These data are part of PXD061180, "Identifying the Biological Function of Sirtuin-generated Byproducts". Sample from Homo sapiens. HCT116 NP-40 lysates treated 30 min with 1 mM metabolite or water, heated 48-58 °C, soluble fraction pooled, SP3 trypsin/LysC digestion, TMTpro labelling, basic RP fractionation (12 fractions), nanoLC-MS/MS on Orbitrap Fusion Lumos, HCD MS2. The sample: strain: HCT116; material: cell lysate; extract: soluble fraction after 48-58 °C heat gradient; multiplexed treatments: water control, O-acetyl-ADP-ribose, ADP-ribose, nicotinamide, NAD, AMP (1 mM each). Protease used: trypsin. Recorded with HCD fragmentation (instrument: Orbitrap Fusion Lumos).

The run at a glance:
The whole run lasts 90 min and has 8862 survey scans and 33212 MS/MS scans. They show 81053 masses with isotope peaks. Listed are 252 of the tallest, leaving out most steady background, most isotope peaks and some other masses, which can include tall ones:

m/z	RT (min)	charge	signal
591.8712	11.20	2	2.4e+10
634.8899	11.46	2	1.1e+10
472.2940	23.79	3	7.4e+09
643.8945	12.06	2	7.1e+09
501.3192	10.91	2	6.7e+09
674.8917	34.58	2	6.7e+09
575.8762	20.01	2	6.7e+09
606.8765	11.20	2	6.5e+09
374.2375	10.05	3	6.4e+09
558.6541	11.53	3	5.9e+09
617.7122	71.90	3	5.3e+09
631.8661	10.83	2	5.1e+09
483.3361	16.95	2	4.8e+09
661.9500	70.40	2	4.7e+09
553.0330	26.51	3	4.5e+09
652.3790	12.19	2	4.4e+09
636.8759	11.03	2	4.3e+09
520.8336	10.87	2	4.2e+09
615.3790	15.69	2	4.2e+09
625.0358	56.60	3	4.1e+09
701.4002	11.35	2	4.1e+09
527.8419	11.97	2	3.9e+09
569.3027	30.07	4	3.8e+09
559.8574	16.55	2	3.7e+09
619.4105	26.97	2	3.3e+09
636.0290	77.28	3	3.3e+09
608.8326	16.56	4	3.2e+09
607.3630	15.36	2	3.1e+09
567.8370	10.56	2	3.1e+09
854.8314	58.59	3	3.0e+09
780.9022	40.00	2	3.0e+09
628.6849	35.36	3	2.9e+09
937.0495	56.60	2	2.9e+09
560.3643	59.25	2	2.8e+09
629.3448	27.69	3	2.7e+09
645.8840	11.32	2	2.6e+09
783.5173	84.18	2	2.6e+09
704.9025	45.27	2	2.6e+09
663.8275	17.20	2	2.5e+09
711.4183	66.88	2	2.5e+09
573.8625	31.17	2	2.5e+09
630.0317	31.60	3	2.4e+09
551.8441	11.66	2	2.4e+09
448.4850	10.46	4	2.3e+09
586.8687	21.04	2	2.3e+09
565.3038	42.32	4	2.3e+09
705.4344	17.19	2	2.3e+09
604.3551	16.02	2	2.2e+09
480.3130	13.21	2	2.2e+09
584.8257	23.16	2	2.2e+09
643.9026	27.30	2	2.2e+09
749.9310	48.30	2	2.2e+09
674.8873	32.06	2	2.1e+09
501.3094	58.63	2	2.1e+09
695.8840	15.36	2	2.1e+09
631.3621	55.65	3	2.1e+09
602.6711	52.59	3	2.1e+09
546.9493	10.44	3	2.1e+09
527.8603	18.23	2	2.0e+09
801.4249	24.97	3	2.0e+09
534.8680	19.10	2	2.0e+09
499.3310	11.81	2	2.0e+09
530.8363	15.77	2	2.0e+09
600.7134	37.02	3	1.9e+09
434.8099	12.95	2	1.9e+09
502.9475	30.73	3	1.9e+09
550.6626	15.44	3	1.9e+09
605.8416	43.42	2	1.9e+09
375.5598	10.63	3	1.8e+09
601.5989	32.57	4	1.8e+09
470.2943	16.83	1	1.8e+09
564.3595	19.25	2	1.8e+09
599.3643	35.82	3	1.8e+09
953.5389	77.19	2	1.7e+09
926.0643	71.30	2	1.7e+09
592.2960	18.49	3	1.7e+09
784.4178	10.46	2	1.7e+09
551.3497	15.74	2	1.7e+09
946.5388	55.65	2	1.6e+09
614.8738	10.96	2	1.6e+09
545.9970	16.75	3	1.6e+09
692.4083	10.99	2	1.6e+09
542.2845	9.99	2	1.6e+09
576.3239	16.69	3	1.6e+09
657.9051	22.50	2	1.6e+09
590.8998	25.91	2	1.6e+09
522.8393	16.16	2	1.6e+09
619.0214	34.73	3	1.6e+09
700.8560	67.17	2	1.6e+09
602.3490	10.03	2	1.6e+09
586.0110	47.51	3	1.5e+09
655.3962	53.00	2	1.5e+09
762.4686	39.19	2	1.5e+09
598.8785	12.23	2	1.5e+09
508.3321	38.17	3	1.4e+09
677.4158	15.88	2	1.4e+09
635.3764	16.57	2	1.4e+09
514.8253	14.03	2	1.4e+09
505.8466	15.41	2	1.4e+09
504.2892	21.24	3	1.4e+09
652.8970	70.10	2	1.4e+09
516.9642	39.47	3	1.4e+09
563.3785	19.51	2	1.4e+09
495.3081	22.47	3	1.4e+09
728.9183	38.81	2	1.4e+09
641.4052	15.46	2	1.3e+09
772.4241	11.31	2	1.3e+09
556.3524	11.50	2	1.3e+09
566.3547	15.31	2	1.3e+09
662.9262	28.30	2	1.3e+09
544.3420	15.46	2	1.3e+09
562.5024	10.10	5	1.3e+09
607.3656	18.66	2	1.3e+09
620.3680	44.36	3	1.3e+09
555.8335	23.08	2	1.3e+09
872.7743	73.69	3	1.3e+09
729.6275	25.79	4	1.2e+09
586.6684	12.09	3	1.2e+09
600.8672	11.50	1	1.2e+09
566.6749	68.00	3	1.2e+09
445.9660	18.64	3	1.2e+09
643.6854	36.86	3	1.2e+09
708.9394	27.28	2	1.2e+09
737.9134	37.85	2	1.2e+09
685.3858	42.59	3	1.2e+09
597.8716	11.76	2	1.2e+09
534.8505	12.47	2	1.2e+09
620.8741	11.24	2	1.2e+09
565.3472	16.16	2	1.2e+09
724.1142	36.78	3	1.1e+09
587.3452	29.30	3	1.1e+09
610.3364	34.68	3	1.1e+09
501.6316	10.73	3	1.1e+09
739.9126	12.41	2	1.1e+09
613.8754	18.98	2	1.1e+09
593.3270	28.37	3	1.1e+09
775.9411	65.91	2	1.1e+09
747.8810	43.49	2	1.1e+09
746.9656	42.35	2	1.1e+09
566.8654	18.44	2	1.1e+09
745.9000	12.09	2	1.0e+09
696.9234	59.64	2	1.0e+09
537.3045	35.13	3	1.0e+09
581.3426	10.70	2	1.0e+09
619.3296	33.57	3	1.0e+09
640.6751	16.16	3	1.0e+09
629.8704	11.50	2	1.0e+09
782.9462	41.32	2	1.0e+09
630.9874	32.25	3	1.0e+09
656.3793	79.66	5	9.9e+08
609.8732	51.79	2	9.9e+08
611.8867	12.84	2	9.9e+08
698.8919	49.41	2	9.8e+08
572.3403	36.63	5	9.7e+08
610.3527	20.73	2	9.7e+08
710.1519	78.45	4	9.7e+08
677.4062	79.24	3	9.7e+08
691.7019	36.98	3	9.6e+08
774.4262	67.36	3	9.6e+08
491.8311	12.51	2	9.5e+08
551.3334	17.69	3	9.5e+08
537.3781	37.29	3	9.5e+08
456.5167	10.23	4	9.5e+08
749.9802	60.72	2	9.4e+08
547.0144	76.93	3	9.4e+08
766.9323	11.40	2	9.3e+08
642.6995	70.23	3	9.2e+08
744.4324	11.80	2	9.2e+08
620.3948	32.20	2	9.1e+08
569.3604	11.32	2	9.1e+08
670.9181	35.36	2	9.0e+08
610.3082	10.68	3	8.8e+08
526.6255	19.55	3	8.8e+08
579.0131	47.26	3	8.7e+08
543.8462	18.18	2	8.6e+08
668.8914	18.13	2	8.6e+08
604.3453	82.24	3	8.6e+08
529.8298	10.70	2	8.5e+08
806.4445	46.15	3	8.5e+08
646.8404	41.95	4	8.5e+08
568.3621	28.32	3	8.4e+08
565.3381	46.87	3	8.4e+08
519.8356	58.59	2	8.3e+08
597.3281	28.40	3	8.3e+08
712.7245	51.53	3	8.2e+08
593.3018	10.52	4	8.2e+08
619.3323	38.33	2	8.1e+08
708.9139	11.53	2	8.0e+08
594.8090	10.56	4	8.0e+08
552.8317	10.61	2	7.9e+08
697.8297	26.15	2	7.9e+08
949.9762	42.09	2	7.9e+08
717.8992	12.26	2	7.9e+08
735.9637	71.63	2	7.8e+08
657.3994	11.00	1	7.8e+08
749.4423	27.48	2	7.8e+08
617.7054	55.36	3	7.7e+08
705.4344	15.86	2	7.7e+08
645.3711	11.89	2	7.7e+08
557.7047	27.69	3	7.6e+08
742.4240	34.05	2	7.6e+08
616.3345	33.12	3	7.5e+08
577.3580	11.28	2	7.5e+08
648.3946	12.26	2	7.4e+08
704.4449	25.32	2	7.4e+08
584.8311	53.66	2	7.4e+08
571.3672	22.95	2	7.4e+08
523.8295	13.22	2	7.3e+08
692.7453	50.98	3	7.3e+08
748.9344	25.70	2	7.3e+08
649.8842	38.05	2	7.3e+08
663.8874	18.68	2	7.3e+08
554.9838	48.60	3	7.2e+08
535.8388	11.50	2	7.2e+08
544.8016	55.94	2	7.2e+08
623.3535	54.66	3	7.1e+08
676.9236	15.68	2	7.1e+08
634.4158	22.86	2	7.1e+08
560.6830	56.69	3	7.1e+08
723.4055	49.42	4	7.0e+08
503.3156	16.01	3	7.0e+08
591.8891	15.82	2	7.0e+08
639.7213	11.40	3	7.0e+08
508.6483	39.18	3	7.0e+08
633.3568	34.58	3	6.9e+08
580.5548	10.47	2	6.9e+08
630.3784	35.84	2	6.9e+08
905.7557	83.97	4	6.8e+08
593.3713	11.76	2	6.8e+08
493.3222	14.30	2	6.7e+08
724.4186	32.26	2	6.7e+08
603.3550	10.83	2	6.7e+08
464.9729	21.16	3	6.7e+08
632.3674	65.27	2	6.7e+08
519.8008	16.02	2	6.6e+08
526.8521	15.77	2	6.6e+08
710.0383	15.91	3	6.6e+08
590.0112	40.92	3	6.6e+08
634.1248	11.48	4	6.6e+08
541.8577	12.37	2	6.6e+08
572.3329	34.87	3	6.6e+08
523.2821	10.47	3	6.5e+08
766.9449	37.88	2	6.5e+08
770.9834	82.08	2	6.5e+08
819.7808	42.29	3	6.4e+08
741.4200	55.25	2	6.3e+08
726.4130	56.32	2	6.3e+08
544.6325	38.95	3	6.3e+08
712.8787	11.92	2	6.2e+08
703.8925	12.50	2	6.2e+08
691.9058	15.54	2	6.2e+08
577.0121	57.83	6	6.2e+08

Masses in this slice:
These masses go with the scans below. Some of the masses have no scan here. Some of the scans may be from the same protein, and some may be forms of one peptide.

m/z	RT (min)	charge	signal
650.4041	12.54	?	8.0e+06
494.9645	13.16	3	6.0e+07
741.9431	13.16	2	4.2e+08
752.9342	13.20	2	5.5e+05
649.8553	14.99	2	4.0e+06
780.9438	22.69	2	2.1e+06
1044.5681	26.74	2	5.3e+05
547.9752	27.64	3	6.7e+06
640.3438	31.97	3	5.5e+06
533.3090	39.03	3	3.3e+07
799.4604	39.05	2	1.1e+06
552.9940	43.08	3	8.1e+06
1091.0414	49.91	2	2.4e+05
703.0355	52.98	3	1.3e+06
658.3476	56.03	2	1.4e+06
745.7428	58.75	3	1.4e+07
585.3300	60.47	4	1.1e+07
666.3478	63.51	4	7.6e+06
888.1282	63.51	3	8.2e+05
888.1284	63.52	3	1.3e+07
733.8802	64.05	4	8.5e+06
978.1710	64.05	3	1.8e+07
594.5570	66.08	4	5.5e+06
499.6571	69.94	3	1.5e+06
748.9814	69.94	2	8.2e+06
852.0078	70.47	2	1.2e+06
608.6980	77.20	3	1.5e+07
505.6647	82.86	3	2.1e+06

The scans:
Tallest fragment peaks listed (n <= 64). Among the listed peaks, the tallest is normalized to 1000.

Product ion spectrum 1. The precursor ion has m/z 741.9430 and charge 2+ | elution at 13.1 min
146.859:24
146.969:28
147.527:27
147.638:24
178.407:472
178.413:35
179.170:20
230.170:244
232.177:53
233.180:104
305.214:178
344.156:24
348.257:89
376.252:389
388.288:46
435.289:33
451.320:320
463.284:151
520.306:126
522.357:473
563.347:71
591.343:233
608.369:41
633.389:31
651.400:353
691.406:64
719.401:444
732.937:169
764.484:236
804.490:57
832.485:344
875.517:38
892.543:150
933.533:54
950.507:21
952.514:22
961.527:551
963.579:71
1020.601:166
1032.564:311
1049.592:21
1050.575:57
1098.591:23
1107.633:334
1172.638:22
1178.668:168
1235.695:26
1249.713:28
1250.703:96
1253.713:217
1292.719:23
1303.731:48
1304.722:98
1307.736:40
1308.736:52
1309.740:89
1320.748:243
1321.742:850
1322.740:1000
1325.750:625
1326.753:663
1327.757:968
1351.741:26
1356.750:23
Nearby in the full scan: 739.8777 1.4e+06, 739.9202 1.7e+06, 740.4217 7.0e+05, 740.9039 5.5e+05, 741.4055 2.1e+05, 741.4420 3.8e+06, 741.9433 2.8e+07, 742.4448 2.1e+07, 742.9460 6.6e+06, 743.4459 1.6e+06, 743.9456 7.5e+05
Peak assignments: 451.32 y1+, 522.36 y2+, 651.40 y3+, 764.48 y4+, 892.54 y5+, 963.58 y6+, 1020.60 y7+, 1107.63 y8+, 376.25 b1+, 463.28 b2+, 520.31 b3+, 591.34 b4+, 719.40 b5+, 832.49 b6+, 961.53 b7+, 1032.56 b8+, 633.39 y3-H2O+, 875.52 y5-NH3+, 348.26 a1+, 435.29 a2+, 563.35 a4+, 691.41 a5+, 804.49 a6+, 933.53 a7+, 732.94 parent-H2O++, 344.16 SGAQ internal, 305.21 intact tag
First choice: (+304.21)-ASGAQLEAK(+304.21) (prob. 99%)
Protein: Voltage-gated monoatomic cation channel TMEM109 (TMEM109, Q9BVC6)

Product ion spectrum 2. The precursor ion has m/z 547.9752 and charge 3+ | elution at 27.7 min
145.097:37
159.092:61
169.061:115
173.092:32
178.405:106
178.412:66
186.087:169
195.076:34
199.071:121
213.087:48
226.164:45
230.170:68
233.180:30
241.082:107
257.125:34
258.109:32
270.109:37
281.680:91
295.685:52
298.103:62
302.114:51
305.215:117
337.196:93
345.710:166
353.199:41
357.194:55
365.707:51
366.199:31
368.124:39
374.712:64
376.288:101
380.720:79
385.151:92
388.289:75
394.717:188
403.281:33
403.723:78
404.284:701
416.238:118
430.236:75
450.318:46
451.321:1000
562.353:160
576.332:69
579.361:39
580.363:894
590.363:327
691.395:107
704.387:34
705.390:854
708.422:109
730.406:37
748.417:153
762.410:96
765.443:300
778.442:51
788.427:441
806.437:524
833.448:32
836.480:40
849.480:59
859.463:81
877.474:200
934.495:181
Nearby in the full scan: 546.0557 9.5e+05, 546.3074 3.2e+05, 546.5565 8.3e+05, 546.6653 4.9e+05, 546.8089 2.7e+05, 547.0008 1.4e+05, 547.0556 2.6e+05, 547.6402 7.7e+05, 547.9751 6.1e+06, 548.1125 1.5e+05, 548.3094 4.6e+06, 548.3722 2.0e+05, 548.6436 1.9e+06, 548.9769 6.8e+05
Peak assignments: 451.32 y1+, 226.16 y1++, 580.36 y2+, 708.42 y3+, 765.44 y4+, 836.48 y5+, 404.28 b1+, 590.36 b2+, 705.39 b3+, 806.44 b4+, 877.47 b5+, 934.50 b6+, 562.35 y2-H2O+, 281.68 y2-H2O++, 691.40 y3-NH3+, 345.71 y3-H2O++, 748.42 y4-NH3+, 374.71 y4-NH3++, 788.43 b4-H2O+, 859.46 b5-H2O+, 376.29 a1+, 778.44 a4+, 849.48 a5+, 145.10 TA-CO internal, 173.09 TA internal, 186.09 GQ internal, 257.13 AGQ internal, 258.11 QE internal, 302.11 WD internal, 159.09 W immonium, 305.22 intact tag
First choice: (+304.21)-VWDTAGQEK(+304.21) (prob. 99%)
Protein: GTP-binding nuclear protein Ran (RAN, P62826)

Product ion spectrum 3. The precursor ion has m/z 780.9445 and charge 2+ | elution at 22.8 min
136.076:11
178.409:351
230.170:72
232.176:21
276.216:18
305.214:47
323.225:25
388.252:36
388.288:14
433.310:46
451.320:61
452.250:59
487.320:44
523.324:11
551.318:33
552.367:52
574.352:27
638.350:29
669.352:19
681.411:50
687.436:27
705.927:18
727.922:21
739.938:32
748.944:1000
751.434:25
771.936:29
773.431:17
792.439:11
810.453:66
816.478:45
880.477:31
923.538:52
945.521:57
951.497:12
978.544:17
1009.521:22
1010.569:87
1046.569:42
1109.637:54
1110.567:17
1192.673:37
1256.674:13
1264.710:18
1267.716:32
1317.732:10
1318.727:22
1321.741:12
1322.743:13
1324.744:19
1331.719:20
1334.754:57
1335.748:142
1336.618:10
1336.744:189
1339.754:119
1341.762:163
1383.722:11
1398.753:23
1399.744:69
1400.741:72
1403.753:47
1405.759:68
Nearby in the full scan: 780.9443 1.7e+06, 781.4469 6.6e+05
Peak assignments: 451.32 y1+, 552.37 y2+, 681.41 y3+, 810.45 y4+, 923.54 y5+, 1010.57 y6+, 1109.64 y7+, 452.25 b1+, 551.32 b2+, 638.35 b3+, 751.43 b4+, 880.48 b5+, 1009.52 b6+, 1110.57 b7+, 433.31 y1-H2O+, 792.44 y4-H2O+, 487.32 b2-CH4SO+, 574.35 b3-CH4SO+, 687.44 b4-CH4SO+, 816.48 b5-CH4SO+, 945.52 b6-CH4SO+, 1046.57 b7-CH4SO+, 523.32 a2+, 748.94 parent-CH4SO++, 771.94 parent-H2O++, 305.21 intact tag
First choice: (+304.21)-M(+15.99)VSLEETK(+304.21) (prob. 99%)
Protein: Proteasome activator complex subunit 4 (PSME4, Q14997)

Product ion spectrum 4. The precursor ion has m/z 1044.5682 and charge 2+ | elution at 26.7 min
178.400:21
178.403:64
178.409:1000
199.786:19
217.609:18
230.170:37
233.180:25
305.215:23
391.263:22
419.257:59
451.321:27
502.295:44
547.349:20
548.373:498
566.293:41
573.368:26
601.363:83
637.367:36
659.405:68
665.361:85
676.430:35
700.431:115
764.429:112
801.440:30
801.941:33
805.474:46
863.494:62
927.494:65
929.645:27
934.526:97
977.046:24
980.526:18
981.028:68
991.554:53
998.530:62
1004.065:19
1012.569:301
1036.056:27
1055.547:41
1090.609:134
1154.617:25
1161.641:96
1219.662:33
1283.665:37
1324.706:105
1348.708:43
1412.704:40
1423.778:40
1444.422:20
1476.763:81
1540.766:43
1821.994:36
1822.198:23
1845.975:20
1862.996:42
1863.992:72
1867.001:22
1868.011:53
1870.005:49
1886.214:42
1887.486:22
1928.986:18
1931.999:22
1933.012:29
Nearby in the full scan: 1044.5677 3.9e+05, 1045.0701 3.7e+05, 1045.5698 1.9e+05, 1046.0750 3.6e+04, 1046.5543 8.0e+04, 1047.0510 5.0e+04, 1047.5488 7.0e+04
Peak assignments: 451.32 y1+, 548.37 y2+, 676.43 y3+, 805.47 y4+, 1090.61 y7+, 1161.64 y8+, 1324.71 y9+, 1423.78 y10+, 419.26 b1+, 566.29 b2+, 665.36 b3+, 764.43 b4+, 927.49 b5+, 998.53 b6+, 1055.55 b7+, 1154.62 b8+, 1283.67 b9+, 1412.70 b10+, 1540.77 b11+, 659.41 y3-NH3+, 502.30 b2-CH4SO+, 601.36 b3-CH4SO+, 700.43 b4-CH4SO+, 863.49 b5-CH4SO+, 934.53 b6-CH4SO+, 980.53 b6-H2O+, 991.55 b7-CH4SO+, 1219.66 b9-CH4SO+, 1348.71 b10-CH4SO+, 1476.76 b11-CH4SO+, 391.26 a1+, 637.37 a3+, 1012.57 parent-CH4SO++, 1036.06 parent-NH3++, 305.22 intact tag
First choice: (+304.21)-NM(+15.99)VVYAGVEEQPK(+304.21) (prob. 99%)
Protein: Proteasome activator complex subunit 4 (PSME4, Q14997)

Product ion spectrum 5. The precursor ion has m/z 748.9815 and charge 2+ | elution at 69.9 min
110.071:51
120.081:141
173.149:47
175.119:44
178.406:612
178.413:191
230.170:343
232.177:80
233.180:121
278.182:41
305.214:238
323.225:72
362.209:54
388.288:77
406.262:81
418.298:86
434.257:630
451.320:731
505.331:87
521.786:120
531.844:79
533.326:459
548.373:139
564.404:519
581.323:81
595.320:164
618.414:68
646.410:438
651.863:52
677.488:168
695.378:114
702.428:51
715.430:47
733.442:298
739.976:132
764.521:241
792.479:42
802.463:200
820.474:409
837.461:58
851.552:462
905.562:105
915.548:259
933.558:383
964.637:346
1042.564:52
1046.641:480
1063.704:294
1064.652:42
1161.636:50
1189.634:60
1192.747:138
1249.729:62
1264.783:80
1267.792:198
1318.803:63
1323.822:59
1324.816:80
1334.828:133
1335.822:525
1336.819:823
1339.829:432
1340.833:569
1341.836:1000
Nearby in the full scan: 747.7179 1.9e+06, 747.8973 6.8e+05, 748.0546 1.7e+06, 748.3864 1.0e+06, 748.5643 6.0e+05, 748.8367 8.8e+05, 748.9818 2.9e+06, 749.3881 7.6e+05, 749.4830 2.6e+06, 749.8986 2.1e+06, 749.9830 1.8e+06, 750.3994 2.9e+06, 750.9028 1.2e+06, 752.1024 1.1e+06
Peak assignments: 451.32 y1+, 564.40 y2+, 677.49 y3+, 764.52 y4+, 851.55 y5+, 964.64 y6+, 1063.70 y7+, 434.26 b1+, 533.33 b2+, 646.41 b3+, 733.44 b4+, 820.47 b5+, 933.56 b6+, 1046.64 b7+, 715.43 b4-H2O+, 802.46 b5-H2O+, 915.55 b6-H2O+, 406.26 a1+, 505.33 a2+, 618.41 a3+, 792.48 a5+, 905.56 a6+, 739.98 parent-H2O++, 305.21 intact tag
First choice: (+304.21)-EVLSSILK(+304.21) (prob. 99%)
Protein: Protein virilizer homolog (VIRMA, Q69YN4)

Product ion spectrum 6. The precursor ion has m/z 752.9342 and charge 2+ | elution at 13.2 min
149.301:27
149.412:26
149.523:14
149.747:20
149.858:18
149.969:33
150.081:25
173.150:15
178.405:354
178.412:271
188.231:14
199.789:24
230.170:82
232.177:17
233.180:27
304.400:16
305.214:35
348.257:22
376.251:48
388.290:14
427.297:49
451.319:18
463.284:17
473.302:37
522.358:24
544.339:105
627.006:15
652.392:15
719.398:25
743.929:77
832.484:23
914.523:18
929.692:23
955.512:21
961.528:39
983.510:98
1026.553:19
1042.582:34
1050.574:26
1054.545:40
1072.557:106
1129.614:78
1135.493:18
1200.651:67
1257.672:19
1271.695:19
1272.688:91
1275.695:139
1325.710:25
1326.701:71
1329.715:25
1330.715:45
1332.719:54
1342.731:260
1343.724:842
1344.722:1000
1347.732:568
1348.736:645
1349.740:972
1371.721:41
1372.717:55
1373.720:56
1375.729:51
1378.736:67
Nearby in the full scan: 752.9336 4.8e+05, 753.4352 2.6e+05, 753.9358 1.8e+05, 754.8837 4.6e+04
Peak assignments: 451.32 y1+, 522.36 y2+, 914.52 y5+, 1042.58 y7+, 1129.61 y8+, 376.25 b1+, 463.28 b2+, 719.40 b5+, 832.48 b6+, 983.51 b7+, 1054.55 b8+, 348.26 a1+, 955.51 a7+, 1026.55 a8+, 743.93 parent-H2O++, 305.21 intact tag
First choice: (+304.21)-ASGAQLEAK(+304.21) plus a sodium ion in place of a proton (+21.982 Da), site not determined (prob. 40%)
Protein: Voltage-gated monoatomic cation channel TMEM109 (TMEM109, Q9BVC6), if the peptide is right

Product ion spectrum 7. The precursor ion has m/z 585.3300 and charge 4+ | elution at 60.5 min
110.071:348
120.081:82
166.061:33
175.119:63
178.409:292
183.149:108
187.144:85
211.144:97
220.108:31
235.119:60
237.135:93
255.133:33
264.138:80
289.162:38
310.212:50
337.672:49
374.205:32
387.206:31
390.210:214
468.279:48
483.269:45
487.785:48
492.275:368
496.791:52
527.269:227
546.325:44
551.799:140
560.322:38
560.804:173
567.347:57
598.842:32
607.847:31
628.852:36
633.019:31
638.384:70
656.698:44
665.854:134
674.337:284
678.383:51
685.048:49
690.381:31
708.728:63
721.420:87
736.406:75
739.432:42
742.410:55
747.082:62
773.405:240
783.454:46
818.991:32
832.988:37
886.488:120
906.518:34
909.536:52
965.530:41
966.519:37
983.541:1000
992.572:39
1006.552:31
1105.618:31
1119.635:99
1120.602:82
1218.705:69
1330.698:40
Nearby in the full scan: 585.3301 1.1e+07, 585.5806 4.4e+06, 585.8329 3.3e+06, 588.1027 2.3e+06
Peak assignments: 175.12 y1+, 289.16 y2+, 390.21 y3+, 527.27 y4+, 264.14 y4++, 674.34 y5+, 337.67 y5++, 773.41 y6+, 387.21 y6++, 886.49 y7+, 983.54 y8+, 492.28 y8++, 1120.60 y9+, 560.80 y9++, 374.21 y9+++, 1330.70 y11+, 665.85 y11++, 468.28 b1+, 567.35 b2+, 638.38 b3+, 739.43 b4+, 909.54 b6+, 1119.64 b8+, 1218.71 b9+, 678.38 b10++, 783.45 b12++, 832.99 b13++, 906.52 b14++, 255.13 y4-H2O++, 965.53 y8-H2O+, 966.52 y8-NH3+, 483.27 y8-H2O++, 551.80 y9-H2O++, 721.42 b4-H2O+, 183.15 PL-CO internal, 211.14 PL internal, 235.12 HP internal, 237.14 VH internal, 310.21 PLV internal, 110.07 H immonium, 120.08 F immonium
First choice: (+304.21)-YVATLGVE(-18.01)VHPLVFHTNR (prob. 90%)
Protein: GTP-binding nuclear protein Ran (RAN, P62826)

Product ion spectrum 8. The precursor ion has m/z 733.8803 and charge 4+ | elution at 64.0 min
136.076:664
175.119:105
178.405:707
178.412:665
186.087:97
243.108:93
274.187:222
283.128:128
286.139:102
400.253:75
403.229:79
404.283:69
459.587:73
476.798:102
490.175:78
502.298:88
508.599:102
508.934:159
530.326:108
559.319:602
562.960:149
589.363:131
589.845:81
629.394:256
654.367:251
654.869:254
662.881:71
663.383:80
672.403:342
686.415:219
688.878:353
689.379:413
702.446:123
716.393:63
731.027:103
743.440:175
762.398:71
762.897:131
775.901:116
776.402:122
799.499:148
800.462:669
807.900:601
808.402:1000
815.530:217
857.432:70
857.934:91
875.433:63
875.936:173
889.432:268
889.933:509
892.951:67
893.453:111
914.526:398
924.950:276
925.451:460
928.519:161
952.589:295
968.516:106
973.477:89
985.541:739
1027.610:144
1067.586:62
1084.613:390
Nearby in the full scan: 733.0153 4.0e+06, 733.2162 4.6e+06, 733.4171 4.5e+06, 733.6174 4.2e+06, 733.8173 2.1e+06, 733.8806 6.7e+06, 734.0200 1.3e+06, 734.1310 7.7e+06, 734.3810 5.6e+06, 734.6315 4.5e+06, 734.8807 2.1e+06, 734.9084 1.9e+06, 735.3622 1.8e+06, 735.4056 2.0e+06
Peak assignments: 175.12 y1+, 274.19 y2+, 403.23 y3+, 502.30 y4+, 559.32 y5+, 672.40 y6+, 743.44 y7+, 800.46 y8+, 928.52 y9+, 985.54 y10+, 1084.61 y11+, 404.28 b1+, 589.36 b3+, 702.45 b4+, 815.53 b5+, 952.59 b6+, 476.80 b6++, 589.85 b8++, 654.37 b9++, 807.90 b11++, 889.43 b12++, 924.95 b13++, 968.52 y10-NH3+, 1067.59 y11-NH3+, 186.09 GQ internal, 243.11 GQG internal, 286.14 GVE internal, 136.08 Y immonium, 654.87 b9++ iso1, 808.40 b11++ iso1, 889.93 b12++ iso1, 925.45 b13++ iso1
First choice: (+304.21)-VGQILHPEEC(+57.02)M(+15.99)YAVGQGALGVEVR (prob. 99%)
Protein: Porphobilinogen deaminase (HMBS, P08397)

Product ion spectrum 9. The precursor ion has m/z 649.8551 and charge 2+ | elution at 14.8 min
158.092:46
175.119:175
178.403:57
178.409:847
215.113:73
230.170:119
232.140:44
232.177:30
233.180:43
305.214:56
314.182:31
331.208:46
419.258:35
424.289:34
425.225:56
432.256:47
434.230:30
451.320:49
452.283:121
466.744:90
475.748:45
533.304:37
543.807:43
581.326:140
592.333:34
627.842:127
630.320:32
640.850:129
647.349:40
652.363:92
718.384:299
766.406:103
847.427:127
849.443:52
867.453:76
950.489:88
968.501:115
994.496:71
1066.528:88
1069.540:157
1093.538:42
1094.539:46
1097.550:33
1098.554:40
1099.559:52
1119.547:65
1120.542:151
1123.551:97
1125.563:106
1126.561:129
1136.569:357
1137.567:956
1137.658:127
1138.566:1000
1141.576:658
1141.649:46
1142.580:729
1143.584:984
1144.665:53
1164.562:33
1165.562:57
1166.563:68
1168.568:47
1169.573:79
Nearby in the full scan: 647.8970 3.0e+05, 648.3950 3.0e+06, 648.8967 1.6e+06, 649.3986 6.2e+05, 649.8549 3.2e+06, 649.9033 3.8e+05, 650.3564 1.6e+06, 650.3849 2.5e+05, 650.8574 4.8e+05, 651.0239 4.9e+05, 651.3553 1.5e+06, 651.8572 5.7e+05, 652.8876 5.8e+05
Peak assignments: 175.12 y1+, 232.14 y2+, 331.21 y3+, 432.26 y4+, 533.30 y5+, 647.35 y6+, 718.38 y7+, 847.43 y8+, 452.28 b1+, 581.33 b2+, 652.36 b3+, 766.41 b4+, 867.45 b5+, 968.50 b6+, 158.09 y1-NH3+, 215.11 y2-NH3+, 314.18 y3-NH3+, 630.32 y6-NH3+, 849.44 b5-H2O+, 950.49 b6-H2O+, 424.29 a1+, 640.85 parent-H2O++, 305.21 intact tag
First choice: (+304.21)-FEANTTVGR (prob. 99%)
Protein: Peroxiredoxin-6 (PRDX6, P30041)

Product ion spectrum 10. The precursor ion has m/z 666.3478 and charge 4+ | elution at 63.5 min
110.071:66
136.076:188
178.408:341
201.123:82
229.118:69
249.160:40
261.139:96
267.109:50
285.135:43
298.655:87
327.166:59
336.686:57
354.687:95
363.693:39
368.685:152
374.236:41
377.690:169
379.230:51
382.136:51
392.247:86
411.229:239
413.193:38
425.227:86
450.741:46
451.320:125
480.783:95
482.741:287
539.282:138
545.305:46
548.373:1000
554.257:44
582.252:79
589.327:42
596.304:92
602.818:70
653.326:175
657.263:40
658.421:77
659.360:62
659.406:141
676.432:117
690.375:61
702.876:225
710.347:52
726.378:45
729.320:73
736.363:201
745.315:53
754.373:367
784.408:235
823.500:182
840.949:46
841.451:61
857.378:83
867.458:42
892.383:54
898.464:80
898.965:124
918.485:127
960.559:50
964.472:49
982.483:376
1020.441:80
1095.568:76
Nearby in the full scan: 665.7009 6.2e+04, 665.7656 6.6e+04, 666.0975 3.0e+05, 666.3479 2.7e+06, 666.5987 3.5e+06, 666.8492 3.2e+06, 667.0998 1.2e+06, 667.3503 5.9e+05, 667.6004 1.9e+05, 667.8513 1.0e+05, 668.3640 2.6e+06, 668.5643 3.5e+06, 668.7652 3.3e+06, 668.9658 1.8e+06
Peak assignments: 451.32 y1+, 548.37 y2+, 676.43 y3+, 823.50 y4+, 960.56 y5+, 480.78 y5++, 545.31 y6++, 602.82 y7++, 659.36 y8++, 702.88 y9++, 784.41 y10++, 840.95 y11++, 898.46 y12++, 392.25 b1+, 539.28 b2+, 596.30 b3+, 653.33 b4+, 754.37 b5+, 867.46 b6+, 982.48 b7+, 1095.57 b8+, 658.42 y3-H2O+, 659.41 y3-NH3+, 589.33 b4-CH4SO+, 690.38 b5-CH4SO+, 736.36 b5-H2O+, 918.49 b7-CH4SO+, 964.47 b7-H2O+, 726.38 a5+, 201.12 SI internal, 229.12 LD internal, 267.11 EH internal, 285.14 HF internal, 382.14 DEH internal, 413.19 HFQ internal, 110.07 H immonium, 136.08 Y immonium, 841.45 y11++ iso1, 898.97 y12++ iso1
First choice: (+304.21)-SM(+15.99)GGTLDLYSIDEHFQPK(+304.21) (prob. 99%)
Protein: Prolyl 3-hydroxylase OGFOD1 (OGFOD1, Q8N543)

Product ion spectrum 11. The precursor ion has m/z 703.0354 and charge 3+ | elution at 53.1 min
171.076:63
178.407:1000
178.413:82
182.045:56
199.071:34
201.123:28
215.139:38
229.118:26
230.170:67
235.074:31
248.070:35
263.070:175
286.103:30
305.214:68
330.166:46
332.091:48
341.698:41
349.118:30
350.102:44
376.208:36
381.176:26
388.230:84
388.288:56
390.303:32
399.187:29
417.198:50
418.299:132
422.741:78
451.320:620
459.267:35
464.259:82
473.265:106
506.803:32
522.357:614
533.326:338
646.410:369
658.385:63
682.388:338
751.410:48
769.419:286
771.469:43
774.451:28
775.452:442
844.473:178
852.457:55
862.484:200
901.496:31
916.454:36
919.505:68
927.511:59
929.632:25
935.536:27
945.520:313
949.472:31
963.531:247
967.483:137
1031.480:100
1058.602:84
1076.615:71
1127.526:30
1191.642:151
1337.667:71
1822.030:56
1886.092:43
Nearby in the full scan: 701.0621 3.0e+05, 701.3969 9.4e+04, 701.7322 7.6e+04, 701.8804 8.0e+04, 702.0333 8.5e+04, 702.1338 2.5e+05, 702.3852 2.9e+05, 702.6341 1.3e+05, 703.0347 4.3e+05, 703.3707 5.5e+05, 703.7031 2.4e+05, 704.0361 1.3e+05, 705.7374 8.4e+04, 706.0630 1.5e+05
Peak assignments: 451.32 y1+, 522.36 y2+, 682.39 y3+, 341.70 y3++, 769.42 y4+, 916.45 y5+, 1031.48 y6+, 418.30 b1+, 533.33 b2+, 646.41 b3+, 775.45 b4+, 862.48 b5+, 963.53 b6+, 1076.62 b7+, 1191.64 b8+, 751.41 y4-H2O+, 376.21 y4-H2O++, 852.46 y5-CH4SO+, 967.48 y6-CH4SO+, 844.47 b5-H2O+, 945.52 b6-H2O+, 1058.60 b7-H2O+, 390.30 a1+, 935.54 a6+, 201.12 DL-CO internal, 215.14 TI internal, 229.12 DL internal, 235.07 M(+15.99)S internal, 248.07 SC(+57.02) internal, 263.07 DM(+15.99) internal, 330.17 LES internal, 332.09 DM(+15.99)S-H2O internal, 350.10 DM(+15.99)S internal, 417.20 STID internal, 305.21 intact tag
First choice: (+304.21)-IDLESTIDM(+15.99)SC(+57.02)AK(+304.21) (prob. 99%)
Protein: Prolyl 3-hydroxylase OGFOD1 (OGFOD1, Q8N543)

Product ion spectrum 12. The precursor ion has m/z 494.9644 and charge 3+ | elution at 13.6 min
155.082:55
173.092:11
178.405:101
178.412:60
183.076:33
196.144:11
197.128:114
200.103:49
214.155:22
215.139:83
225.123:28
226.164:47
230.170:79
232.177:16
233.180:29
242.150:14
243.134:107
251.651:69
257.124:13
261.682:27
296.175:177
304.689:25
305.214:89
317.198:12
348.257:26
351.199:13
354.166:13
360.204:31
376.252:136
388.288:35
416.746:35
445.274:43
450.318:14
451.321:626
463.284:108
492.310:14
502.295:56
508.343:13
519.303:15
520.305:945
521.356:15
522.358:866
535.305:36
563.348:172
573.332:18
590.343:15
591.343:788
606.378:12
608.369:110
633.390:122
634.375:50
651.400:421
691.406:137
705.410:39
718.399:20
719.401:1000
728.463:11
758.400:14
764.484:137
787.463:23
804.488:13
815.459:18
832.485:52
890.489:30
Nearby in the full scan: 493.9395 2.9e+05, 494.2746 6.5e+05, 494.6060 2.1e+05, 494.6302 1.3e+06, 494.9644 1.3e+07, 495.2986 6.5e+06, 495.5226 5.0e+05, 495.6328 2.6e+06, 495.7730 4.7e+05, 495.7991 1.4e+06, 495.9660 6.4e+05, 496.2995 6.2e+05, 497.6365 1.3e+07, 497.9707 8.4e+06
The same neutral mass as scan 1, at another charge. Shared peaks include scan 1's b3+, b4+, b5+, b6+, y1+, y2+, y3+ and y4+.
Peak assignments: 451.32 y1+, 226.16 y1++, 522.36 y2+, 261.68 y2++, 651.40 y3+, 764.48 y4+, 376.25 b1+, 463.28 b2+, 520.31 b3+, 591.34 b4+, 719.40 b5+, 832.49 b6+, 633.39 y3-H2O+, 634.38 y3-NH3+, 317.20 y3-H2O++, 445.27 b2-H2O+, 502.30 b3-H2O+, 573.33 b4-H2O+, 815.46 b6-NH3+, 348.26 a1+, 492.31 a3+, 563.35 a4+, 691.41 a5+, 804.49 a6+, 200.10 AQ internal, 214.16 QL-CO internal, 215.14 LE-CO internal, 225.12 LE-H2O internal, 242.15 QL internal, 243.13 LE internal, 257.12 GAQ internal, 305.21 intact tag
First choice: (+304.21)-ASGAQLEAK(+304.21) (prob. 99%)
Protein: Voltage-gated monoatomic cation channel TMEM109 (TMEM109, Q9BVC6)

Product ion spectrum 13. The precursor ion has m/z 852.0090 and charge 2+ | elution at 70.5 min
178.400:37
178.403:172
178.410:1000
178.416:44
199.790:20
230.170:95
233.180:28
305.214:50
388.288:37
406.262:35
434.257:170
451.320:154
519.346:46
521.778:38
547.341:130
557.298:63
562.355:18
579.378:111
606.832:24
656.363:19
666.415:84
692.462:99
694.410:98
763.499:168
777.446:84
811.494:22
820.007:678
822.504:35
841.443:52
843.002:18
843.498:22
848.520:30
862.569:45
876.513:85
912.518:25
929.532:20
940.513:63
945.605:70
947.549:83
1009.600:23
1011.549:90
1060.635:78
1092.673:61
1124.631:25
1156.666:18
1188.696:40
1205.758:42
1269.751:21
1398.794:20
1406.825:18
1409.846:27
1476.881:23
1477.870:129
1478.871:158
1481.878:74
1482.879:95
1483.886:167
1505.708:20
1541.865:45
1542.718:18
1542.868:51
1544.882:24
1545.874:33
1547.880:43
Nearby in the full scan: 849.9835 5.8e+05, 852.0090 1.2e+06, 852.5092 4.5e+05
Peak assignments: 451.32 y1+, 579.38 y2+, 692.46 y3+, 763.50 y4+, 862.57 y5+, 1009.60 y6+, 1156.67 y7+, 1269.75 y8+, 434.26 b1+, 547.34 b2+, 694.41 b3+, 841.44 b4+, 940.51 b5+, 1011.55 b6+, 1124.63 b7+, 562.36 y2-NH3+, 945.61 y6-CH4SO+, 1092.67 y7-CH4SO+, 1205.76 y8-CH4SO+, 777.45 b4-CH4SO+, 876.51 b5-CH4SO+, 947.55 b6-CH4SO+, 1060.64 b7-CH4SO+, 1188.70 b8-CH4SO+, 406.26 a1+, 519.35 a2+, 666.42 a3+, 912.52 a5+, 820.01 parent-CH4SO++, 843.00 parent-H2O++, 843.50 parent-NH3++, 305.21 intact tag
First choice: (+304.21)-EIFM(+15.99)VALQK(+304.21) (prob. 99%)
Protein: Proteasome activator complex subunit 4 (PSME4, Q14997)

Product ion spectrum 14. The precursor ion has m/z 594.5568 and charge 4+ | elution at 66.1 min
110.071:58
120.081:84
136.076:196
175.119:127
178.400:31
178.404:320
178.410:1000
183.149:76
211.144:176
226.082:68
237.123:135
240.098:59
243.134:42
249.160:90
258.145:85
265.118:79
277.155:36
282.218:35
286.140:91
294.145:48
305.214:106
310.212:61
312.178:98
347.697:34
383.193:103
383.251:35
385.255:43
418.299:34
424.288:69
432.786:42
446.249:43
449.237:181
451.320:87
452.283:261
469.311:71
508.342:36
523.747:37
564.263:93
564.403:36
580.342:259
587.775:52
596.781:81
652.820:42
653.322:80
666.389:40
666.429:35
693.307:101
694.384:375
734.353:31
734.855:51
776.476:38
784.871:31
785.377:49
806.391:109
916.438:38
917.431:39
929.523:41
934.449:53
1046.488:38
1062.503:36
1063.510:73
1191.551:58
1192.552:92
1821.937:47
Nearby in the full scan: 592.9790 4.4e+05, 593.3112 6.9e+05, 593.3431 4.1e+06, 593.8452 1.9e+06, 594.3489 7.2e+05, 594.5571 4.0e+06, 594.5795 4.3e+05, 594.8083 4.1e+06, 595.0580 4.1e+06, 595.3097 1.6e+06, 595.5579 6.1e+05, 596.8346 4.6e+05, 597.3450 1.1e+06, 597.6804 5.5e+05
Peak assignments: 175.12 y1+, 312.18 y2+, 449.24 y3+, 564.26 y4+, 693.31 y5+, 806.39 y6+, 934.45 y7+, 1062.50 y8+, 1191.55 y9+, 652.82 y10++, 734.35 y11++, 784.87 y12++, 452.28 b1+, 580.34 b2+, 694.38 b3+, 916.44 y7-H2O+, 917.43 y7-NH3+, 424.29 a1+, 666.39 a3+, 110.07 H immonium, 120.08 F immonium, 136.08 Y immonium, 305.21 intact tag, 734.86 y11++ iso1, 785.38 y12++ iso1
First choice: (+304.21)-FQNLTYLEQQLEDHHR (prob. 99%)
Protein: Clusterin-associated protein 1 (CLUAP1, Q96AJ1)

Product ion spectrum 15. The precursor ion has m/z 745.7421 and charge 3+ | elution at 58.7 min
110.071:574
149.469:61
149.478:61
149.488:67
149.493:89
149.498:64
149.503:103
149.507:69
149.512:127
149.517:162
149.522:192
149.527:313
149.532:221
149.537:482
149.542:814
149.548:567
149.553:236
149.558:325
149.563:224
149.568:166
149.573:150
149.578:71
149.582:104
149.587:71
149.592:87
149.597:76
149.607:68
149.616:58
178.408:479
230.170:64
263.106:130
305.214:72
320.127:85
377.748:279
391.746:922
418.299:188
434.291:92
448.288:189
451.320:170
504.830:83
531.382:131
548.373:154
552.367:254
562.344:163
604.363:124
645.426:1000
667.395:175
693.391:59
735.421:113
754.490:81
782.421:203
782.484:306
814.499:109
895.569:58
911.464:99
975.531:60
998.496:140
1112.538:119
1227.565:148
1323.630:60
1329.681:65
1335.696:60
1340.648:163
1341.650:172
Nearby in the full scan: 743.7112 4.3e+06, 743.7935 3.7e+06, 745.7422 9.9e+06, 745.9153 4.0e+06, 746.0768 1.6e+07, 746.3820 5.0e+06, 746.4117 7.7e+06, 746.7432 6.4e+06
Peak assignments: 451.32 y1+, 552.37 y2+, 667.40 y3+, 782.42 y4+, 911.46 y5+, 998.50 y6+, 1112.54 y7+, 1227.57 y8+, 1340.65 y9+, 418.30 b1+, 531.38 b2+, 645.43 b3+, 782.48 b4+, 391.75 b4++, 895.57 b5+, 448.29 b5++, 504.83 b6++, 562.34 b7++, 434.29 y1-NH3+, 1323.63 y9-NH3+, 754.49 a4+, 110.07 H immonium, 305.21 intact tag, 1341.65 y9+ iso1
First choice: (+304.21)-LLNHILDNSEDDTK(+304.21) (prob. 99%)
Protein: Proteasome activator complex subunit 4 (PSME4, Q14997)

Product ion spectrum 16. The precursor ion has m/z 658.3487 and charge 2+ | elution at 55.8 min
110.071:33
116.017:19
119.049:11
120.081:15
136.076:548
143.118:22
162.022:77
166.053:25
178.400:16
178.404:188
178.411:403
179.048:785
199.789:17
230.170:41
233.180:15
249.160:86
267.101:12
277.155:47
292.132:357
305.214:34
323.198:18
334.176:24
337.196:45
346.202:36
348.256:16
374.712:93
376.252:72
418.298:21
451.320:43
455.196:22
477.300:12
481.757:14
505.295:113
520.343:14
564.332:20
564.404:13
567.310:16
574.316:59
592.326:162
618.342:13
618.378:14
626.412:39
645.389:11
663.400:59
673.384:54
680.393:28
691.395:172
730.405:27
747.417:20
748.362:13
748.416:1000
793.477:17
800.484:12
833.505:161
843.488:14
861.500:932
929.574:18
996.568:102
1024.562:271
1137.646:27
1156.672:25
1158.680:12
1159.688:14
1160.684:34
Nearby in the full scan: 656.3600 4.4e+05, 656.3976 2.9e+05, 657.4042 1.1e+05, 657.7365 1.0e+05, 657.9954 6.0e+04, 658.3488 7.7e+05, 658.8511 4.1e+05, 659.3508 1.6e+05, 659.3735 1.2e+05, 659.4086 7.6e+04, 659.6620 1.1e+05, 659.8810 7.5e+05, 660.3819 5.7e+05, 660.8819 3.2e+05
Peak assignments: 179.05 y1+, 292.13 y2+, 455.20 y3+, 376.25 b1+, 505.30 b2+, 592.33 b3+, 691.40 b4+, 748.42 b5+, 861.50 b6+, 1024.56 b7+, 1137.65 b8+, 574.32 b3-H2O+, 673.38 b4-H2O+, 730.41 b5-H2O+, 843.49 b6-H2O+, 348.26 a1+, 477.30 a2+, 564.33 a3+, 663.40 a4+, 833.51 a6+, 996.57 a7+, 249.16 LY-CO internal, 277.16 LY internal, 334.18 GLY internal, 136.08 Y immonium, 305.21 intact tag
First choice: (+304.21)-AESVGLYLC(+57.02) (prob. 99%)
Protein: Dipeptidyl peptidase 3 (DPP3, Q9NY33)

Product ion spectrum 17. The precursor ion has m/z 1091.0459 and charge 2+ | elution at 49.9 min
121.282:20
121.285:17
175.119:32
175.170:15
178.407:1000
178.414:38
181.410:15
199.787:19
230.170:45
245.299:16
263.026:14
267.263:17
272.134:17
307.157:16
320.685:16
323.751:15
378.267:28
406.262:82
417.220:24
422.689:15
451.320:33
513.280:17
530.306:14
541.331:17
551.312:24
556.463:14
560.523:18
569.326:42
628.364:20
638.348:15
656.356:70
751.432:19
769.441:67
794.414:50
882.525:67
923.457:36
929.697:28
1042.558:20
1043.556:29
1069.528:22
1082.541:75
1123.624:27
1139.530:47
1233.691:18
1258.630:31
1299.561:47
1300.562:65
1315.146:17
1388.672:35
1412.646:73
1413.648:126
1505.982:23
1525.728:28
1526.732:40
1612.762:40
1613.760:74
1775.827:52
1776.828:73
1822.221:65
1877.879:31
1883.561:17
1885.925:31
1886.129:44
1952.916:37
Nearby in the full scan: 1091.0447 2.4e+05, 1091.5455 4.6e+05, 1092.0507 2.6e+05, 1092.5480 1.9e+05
Peak assignments: 175.12 y1+, 417.22 y3+, 530.31 y4+, 794.41 y6+, 923.46 y7+, 1139.53 y9+, 1299.56 y10+, 1412.65 y11+, 1525.73 y12+, 1612.76 y13+, 1775.83 y14+, 406.26 b1+, 569.33 b2+, 656.36 b3+, 769.44 b4+, 882.53 b5+, 1042.56 b6+, 1258.63 b8+, 272.13 y2-NH3+, 513.28 y4-NH3+, 551.31 b2-H2O+, 638.35 b3-H2O+, 751.43 b4-H2O+, 378.27 a1+, 541.33 a2+, 628.36 a3+, 1300.56 y10+ iso1, 1526.73 y12+ iso1, 1613.76 y13+ iso1, 1776.83 y14+ iso1
First choice: (+304.21)-TYSILC(+57.02)SEEYTIQNR (prob. 99%)
Protein: Cohesin subunit SA-1 (STAG1, Q8WVM7)

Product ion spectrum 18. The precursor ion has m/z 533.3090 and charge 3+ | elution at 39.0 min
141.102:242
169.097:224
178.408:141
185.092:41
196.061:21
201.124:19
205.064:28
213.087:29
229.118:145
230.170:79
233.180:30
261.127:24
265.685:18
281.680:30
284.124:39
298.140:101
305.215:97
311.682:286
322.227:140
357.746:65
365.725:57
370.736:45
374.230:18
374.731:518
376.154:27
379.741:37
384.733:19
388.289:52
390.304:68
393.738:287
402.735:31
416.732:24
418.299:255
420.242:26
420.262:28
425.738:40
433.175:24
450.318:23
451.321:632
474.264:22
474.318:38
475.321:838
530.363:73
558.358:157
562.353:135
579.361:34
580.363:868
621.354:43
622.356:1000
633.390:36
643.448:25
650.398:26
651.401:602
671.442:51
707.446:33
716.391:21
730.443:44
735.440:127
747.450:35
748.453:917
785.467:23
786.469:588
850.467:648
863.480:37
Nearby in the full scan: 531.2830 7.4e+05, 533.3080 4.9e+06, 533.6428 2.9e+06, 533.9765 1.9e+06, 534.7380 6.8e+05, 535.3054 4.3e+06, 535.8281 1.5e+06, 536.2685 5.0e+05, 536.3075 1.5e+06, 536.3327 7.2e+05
Peak assignments: 451.32 y1+, 580.36 y2+, 651.40 y3+, 748.45 y4+, 374.73 y4++, 863.48 y5+, 418.30 b1+, 475.32 b2+, 622.36 b3+, 735.44 b4+, 850.47 b5+, 562.35 y2-H2O+, 281.68 y2-H2O++, 633.39 y3-H2O+, 730.44 y4-H2O+, 365.73 y4-H2O++, 558.36 b3-CH4SO+, 671.44 b4-CH4SO+, 786.47 b5-CH4SO+, 390.30 a1+, 707.45 a4+, 141.10 PA-CO internal, 169.10 PA internal, 185.09 DP-CO internal, 201.12 LD-CO internal, 205.06 GM(+15.99) internal, 213.09 DP internal, 229.12 LD internal, 261.13 M(+15.99)L internal, 284.12 DPA internal, 298.14 PAE internal, 376.15 M(+15.99)LD internal, 433.18 GM(+15.99)LD internal, 305.22 intact tag
First choice: (+304.21)-LGM(+15.99)LDPAEK(+304.21) (prob. 99%)
Protein: Peroxiredoxin-6 (PRDX6, P30041)

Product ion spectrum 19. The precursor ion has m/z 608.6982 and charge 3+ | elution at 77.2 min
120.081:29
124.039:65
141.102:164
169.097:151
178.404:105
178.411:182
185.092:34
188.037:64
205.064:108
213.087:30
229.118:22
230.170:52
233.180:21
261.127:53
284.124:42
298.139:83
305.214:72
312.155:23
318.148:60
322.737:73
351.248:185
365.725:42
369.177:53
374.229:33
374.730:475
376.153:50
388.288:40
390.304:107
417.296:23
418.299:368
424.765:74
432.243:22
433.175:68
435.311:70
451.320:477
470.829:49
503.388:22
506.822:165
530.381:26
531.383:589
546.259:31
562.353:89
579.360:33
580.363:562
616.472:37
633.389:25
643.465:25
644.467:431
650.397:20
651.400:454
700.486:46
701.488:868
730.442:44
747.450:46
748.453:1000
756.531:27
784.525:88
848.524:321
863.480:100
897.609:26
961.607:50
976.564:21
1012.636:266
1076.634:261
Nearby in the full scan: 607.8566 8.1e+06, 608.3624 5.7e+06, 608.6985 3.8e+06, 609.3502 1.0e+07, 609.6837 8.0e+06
Relative to scan 18, this peptide measures about 226.17 Da heavier. The peaks in common include scan 18's b1+, y1+, y2+, y3+, y4+, y4++ and y5+. Moved by the same mass: that scan's b2+ to 701.49 (b4+ here), b3+ to 848.52 (b5+ here), b4+ to 961.61 (b6+ here), b5+ to 1076.63 (b7+ here).
Peak assignments: 451.32 y1+, 580.36 y2+, 651.40 y3+, 748.45 y4+, 374.73 y4++, 863.48 y5+, 432.24 y5++, 976.56 y6+, 418.30 b1+, 531.38 b2+, 644.47 b3+, 701.49 b4+, 848.52 b5+, 961.61 b6+, 1076.63 b7+, 562.35 y2-H2O+, 633.39 y3-H2O+, 730.44 y4-H2O+, 365.73 y4-H2O++, 784.53 b5-CH4SO+, 897.61 b6-CH4SO+, 1012.64 b7-CH4SO+, 390.30 a1+, 503.39 a2+, 616.47 a3+, 141.10 PA-CO internal, 169.10 PA internal, 185.09 DP-CO internal, 205.06 GM(+15.99) internal, 213.09 DP internal, 229.12 LD internal, 261.13 M(+15.99)L internal, 284.12 DPA internal, 298.14 PAE internal, 318.15 LGM(+15.99) internal, 376.15 M(+15.99)LD internal, 433.18 GM(+15.99)LD internal, 305.21 intact tag
First choice: (+304.21)-ILLGM(+15.99)LDPAEK(+304.21) (prob. 99%)
Protein: Peroxiredoxin-6 (PRDX6, P30041)

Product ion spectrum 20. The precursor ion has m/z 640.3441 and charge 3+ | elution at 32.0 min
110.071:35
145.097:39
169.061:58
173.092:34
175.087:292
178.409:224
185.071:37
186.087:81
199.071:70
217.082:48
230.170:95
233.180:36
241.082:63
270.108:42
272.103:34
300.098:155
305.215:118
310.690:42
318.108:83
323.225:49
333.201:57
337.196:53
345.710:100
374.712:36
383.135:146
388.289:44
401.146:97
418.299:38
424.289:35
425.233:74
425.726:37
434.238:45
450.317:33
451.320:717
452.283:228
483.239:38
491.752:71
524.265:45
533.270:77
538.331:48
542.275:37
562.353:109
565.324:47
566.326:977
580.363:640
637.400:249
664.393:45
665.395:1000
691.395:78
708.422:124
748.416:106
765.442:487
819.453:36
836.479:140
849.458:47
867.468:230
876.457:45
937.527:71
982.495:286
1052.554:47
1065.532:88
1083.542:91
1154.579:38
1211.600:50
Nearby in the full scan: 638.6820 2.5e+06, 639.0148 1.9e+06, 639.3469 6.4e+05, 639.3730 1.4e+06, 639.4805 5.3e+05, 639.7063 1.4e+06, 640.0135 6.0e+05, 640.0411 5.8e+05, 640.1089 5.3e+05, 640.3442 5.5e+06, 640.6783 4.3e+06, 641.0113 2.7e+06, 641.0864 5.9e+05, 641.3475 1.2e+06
Against scan 2, this peptide measures about 277.11 Da heavier. The peaks in common include scan 2's y1+, y2+, y3+, y4+ and y5+. Shifted by that mass: that scan's b2+ to 867.47 (b4+ here), b3+ to 982.50 (b5+ here), b4+ to 1083.54 (b6+ here), b5+ to 1154.58 (b7+ here), b6+ to 1211.60 (b8+ here).
Peak assignments: 451.32 y1+, 580.36 y2+, 708.42 y3+, 765.44 y4+, 836.48 y5+, 937.53 y6+, 1052.55 y7+, 452.28 b1+, 566.33 b2+, 665.40 b3+, 867.47 b4+, 982.50 b5+, 1083.54 b6+, 1154.58 b7+, 1211.60 b8+, 562.35 y2-H2O+, 691.40 y3-NH3+, 345.71 y3-H2O++, 748.42 y4-NH3+, 374.71 y4-NH3++, 819.45 y5-NH3+, 849.46 b4-H2O+, 1065.53 b6-H2O+, 424.29 a1+, 538.33 a2+, 637.40 a3+, 145.10 TA-CO internal, 173.09 TA internal, 186.09 GQ internal, 199.07 DT-H2O internal, 217.08 DT internal, 318.11 W(+15.99)D internal, 305.22 intact tag
First choice: (+304.21)-FNVW(+15.99)DTAGQEK(+304.21) (prob. 90%)
Protein: GTP-binding nuclear protein Ran (RAN, P62826)

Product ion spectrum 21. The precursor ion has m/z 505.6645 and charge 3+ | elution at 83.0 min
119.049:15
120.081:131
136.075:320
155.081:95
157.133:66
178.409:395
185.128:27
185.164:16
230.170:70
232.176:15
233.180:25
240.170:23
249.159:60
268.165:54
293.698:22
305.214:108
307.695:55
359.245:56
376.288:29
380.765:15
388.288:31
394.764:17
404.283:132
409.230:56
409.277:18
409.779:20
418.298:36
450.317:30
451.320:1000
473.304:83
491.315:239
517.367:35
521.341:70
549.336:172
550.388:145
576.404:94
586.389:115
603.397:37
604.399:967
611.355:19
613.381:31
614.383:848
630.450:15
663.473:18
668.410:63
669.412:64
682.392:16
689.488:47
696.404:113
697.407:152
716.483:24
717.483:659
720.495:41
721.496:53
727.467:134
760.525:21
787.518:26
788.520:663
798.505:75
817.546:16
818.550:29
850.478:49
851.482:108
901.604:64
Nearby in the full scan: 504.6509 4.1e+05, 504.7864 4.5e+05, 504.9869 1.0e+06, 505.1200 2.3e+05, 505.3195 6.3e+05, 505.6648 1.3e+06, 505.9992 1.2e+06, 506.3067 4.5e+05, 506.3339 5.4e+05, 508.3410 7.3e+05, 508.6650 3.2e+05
Peak assignments: 451.32 y1+, 614.38 y2+, 307.70 y2++, 727.47 y3+, 798.51 y4+, 404.28 b1+, 491.32 b2+, 604.40 b3+, 717.48 b4+, 788.52 b5+, 901.60 b6+, 473.30 b2-H2O+, 586.39 b3-H2O+, 376.29 a1+, 576.40 a3+, 689.49 a4+, 760.53 a5+, 157.13 LA-CO internal, 185.13 LA internal, 136.08 Y immonium, 305.21 intact tag
First choice: (+304.21)-VSLLALYK(+304.21) (prob. 99%)
Protein: Small ribosomal subunit protein uS12 (RPS23, P62266)

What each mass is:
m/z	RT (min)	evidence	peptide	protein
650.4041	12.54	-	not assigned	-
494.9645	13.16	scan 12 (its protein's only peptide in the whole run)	(+304.21)-ASGAQLEAK(+304.21)	TMEM109 (rests on one peptide)
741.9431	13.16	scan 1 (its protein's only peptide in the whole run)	(+304.21)-ASGAQLEAK(+304.21)	TMEM109 (rests on one peptide)
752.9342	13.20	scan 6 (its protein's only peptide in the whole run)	(+304.21)-ASGAQLEAK(+304.21) and a sodium ion in place of a proton (+21.982 Da), position not fixed by the fragments (only a guess)	TMEM109, if the peptide is right (rests on one peptide)
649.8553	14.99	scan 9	(+304.21)-FEANTTVGR	PRDX6
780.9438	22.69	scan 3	(+304.21)-M(+15.99)VSLEETK(+304.21)	PSME4
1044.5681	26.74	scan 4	(+304.21)-NM(+15.99)VVYAGVEEQPK(+304.21)	PSME4
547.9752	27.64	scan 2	(+304.21)-VWDTAGQEK(+304.21)	RAN
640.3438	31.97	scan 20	(+304.21)-FNVW(+15.99)DTAGQEK(+304.21)	RAN
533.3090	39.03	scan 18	(+304.21)-LGM(+15.99)LDPAEK(+304.21)	PRDX6
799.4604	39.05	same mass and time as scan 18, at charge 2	(+304.21)-LGM(+15.99)LDPAEK(+304.21)	PRDX6
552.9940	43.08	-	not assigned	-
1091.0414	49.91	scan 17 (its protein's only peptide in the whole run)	(+304.21)-TYSILC(+57.02)SEEYTIQNR	STAG1 (rests on one peptide)
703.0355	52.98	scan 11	(+304.21)-IDLESTIDM(+15.99)SC(+57.02)AK(+304.21)	OGFOD1
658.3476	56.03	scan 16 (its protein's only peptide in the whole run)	(+304.21)-AESVGLYLC(+57.02)	DPP3 (rests on one peptide)
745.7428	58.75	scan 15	(+304.21)-LLNHILDNSEDDTK(+304.21)	PSME4
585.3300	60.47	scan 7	(+304.21)-YVATLGVE(-18.01)VHPLVFHTNR	RAN
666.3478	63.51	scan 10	(+304.21)-SM(+15.99)GGTLDLYSIDEHFQPK(+304.21)	OGFOD1
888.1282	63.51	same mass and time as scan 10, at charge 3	(+304.21)-SM(+15.99)GGTLDLYSIDEHFQPK(+304.21)	OGFOD1
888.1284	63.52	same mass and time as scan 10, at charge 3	(+304.21)-SM(+15.99)GGTLDLYSIDEHFQPK(+304.21)	OGFOD1
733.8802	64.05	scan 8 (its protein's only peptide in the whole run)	(+304.21)-VGQILHPEEC(+57.02)M(+15.99)YAVGQGALGVEVR	HMBS (rests on one peptide)
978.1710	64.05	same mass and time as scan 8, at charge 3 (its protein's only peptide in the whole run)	(+304.21)-VGQILHPEEC(+57.02)M(+15.99)YAVGQGALGVEVR	HMBS (rests on one peptide)
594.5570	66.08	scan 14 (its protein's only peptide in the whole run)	(+304.21)-FQNLTYLEQQLEDHHR	CLUAP1 (rests on one peptide)
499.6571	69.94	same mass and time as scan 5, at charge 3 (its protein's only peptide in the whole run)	(+304.21)-EVLSSILK(+304.21)	VIRMA (rests on one peptide)
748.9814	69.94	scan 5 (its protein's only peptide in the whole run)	(+304.21)-EVLSSILK(+304.21)	VIRMA (rests on one peptide)
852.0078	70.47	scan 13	(+304.21)-EIFM(+15.99)VALQK(+304.21)	PSME4
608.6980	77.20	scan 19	(+304.21)-ILLGM(+15.99)LDPAEK(+304.21)	PRDX6
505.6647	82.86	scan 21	(+304.21)-VSLLALYK(+304.21)	RPS23

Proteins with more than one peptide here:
- Scans 2, 7 and 20: 3 peptides of GTP-binding nuclear protein Ran (RAN, P62826). These scans cover residues 39-56 and 61-71 of its 216 residues.
- Scans 3, 4, 13 and 15: 4 peptides of Proteasome activator complex subunit 4 (PSME4, Q14997). These scans cover residues 600-608, 843-850, 875-888 and 1282-1294 of its 1843 residues.
- Scans 9, 18 and 19: 3 peptides of Peroxiredoxin-6 (PRDX6, P30041). These scans cover residues 14-22 and 112-122 of its 224 residues.
- Scans 10 and 11: 2 peptides of Prolyl 3-hydroxylase OGFOD1 (OGFOD1, Q8N543). These scans cover residues 133-145 and 177-194 of its 542 residues.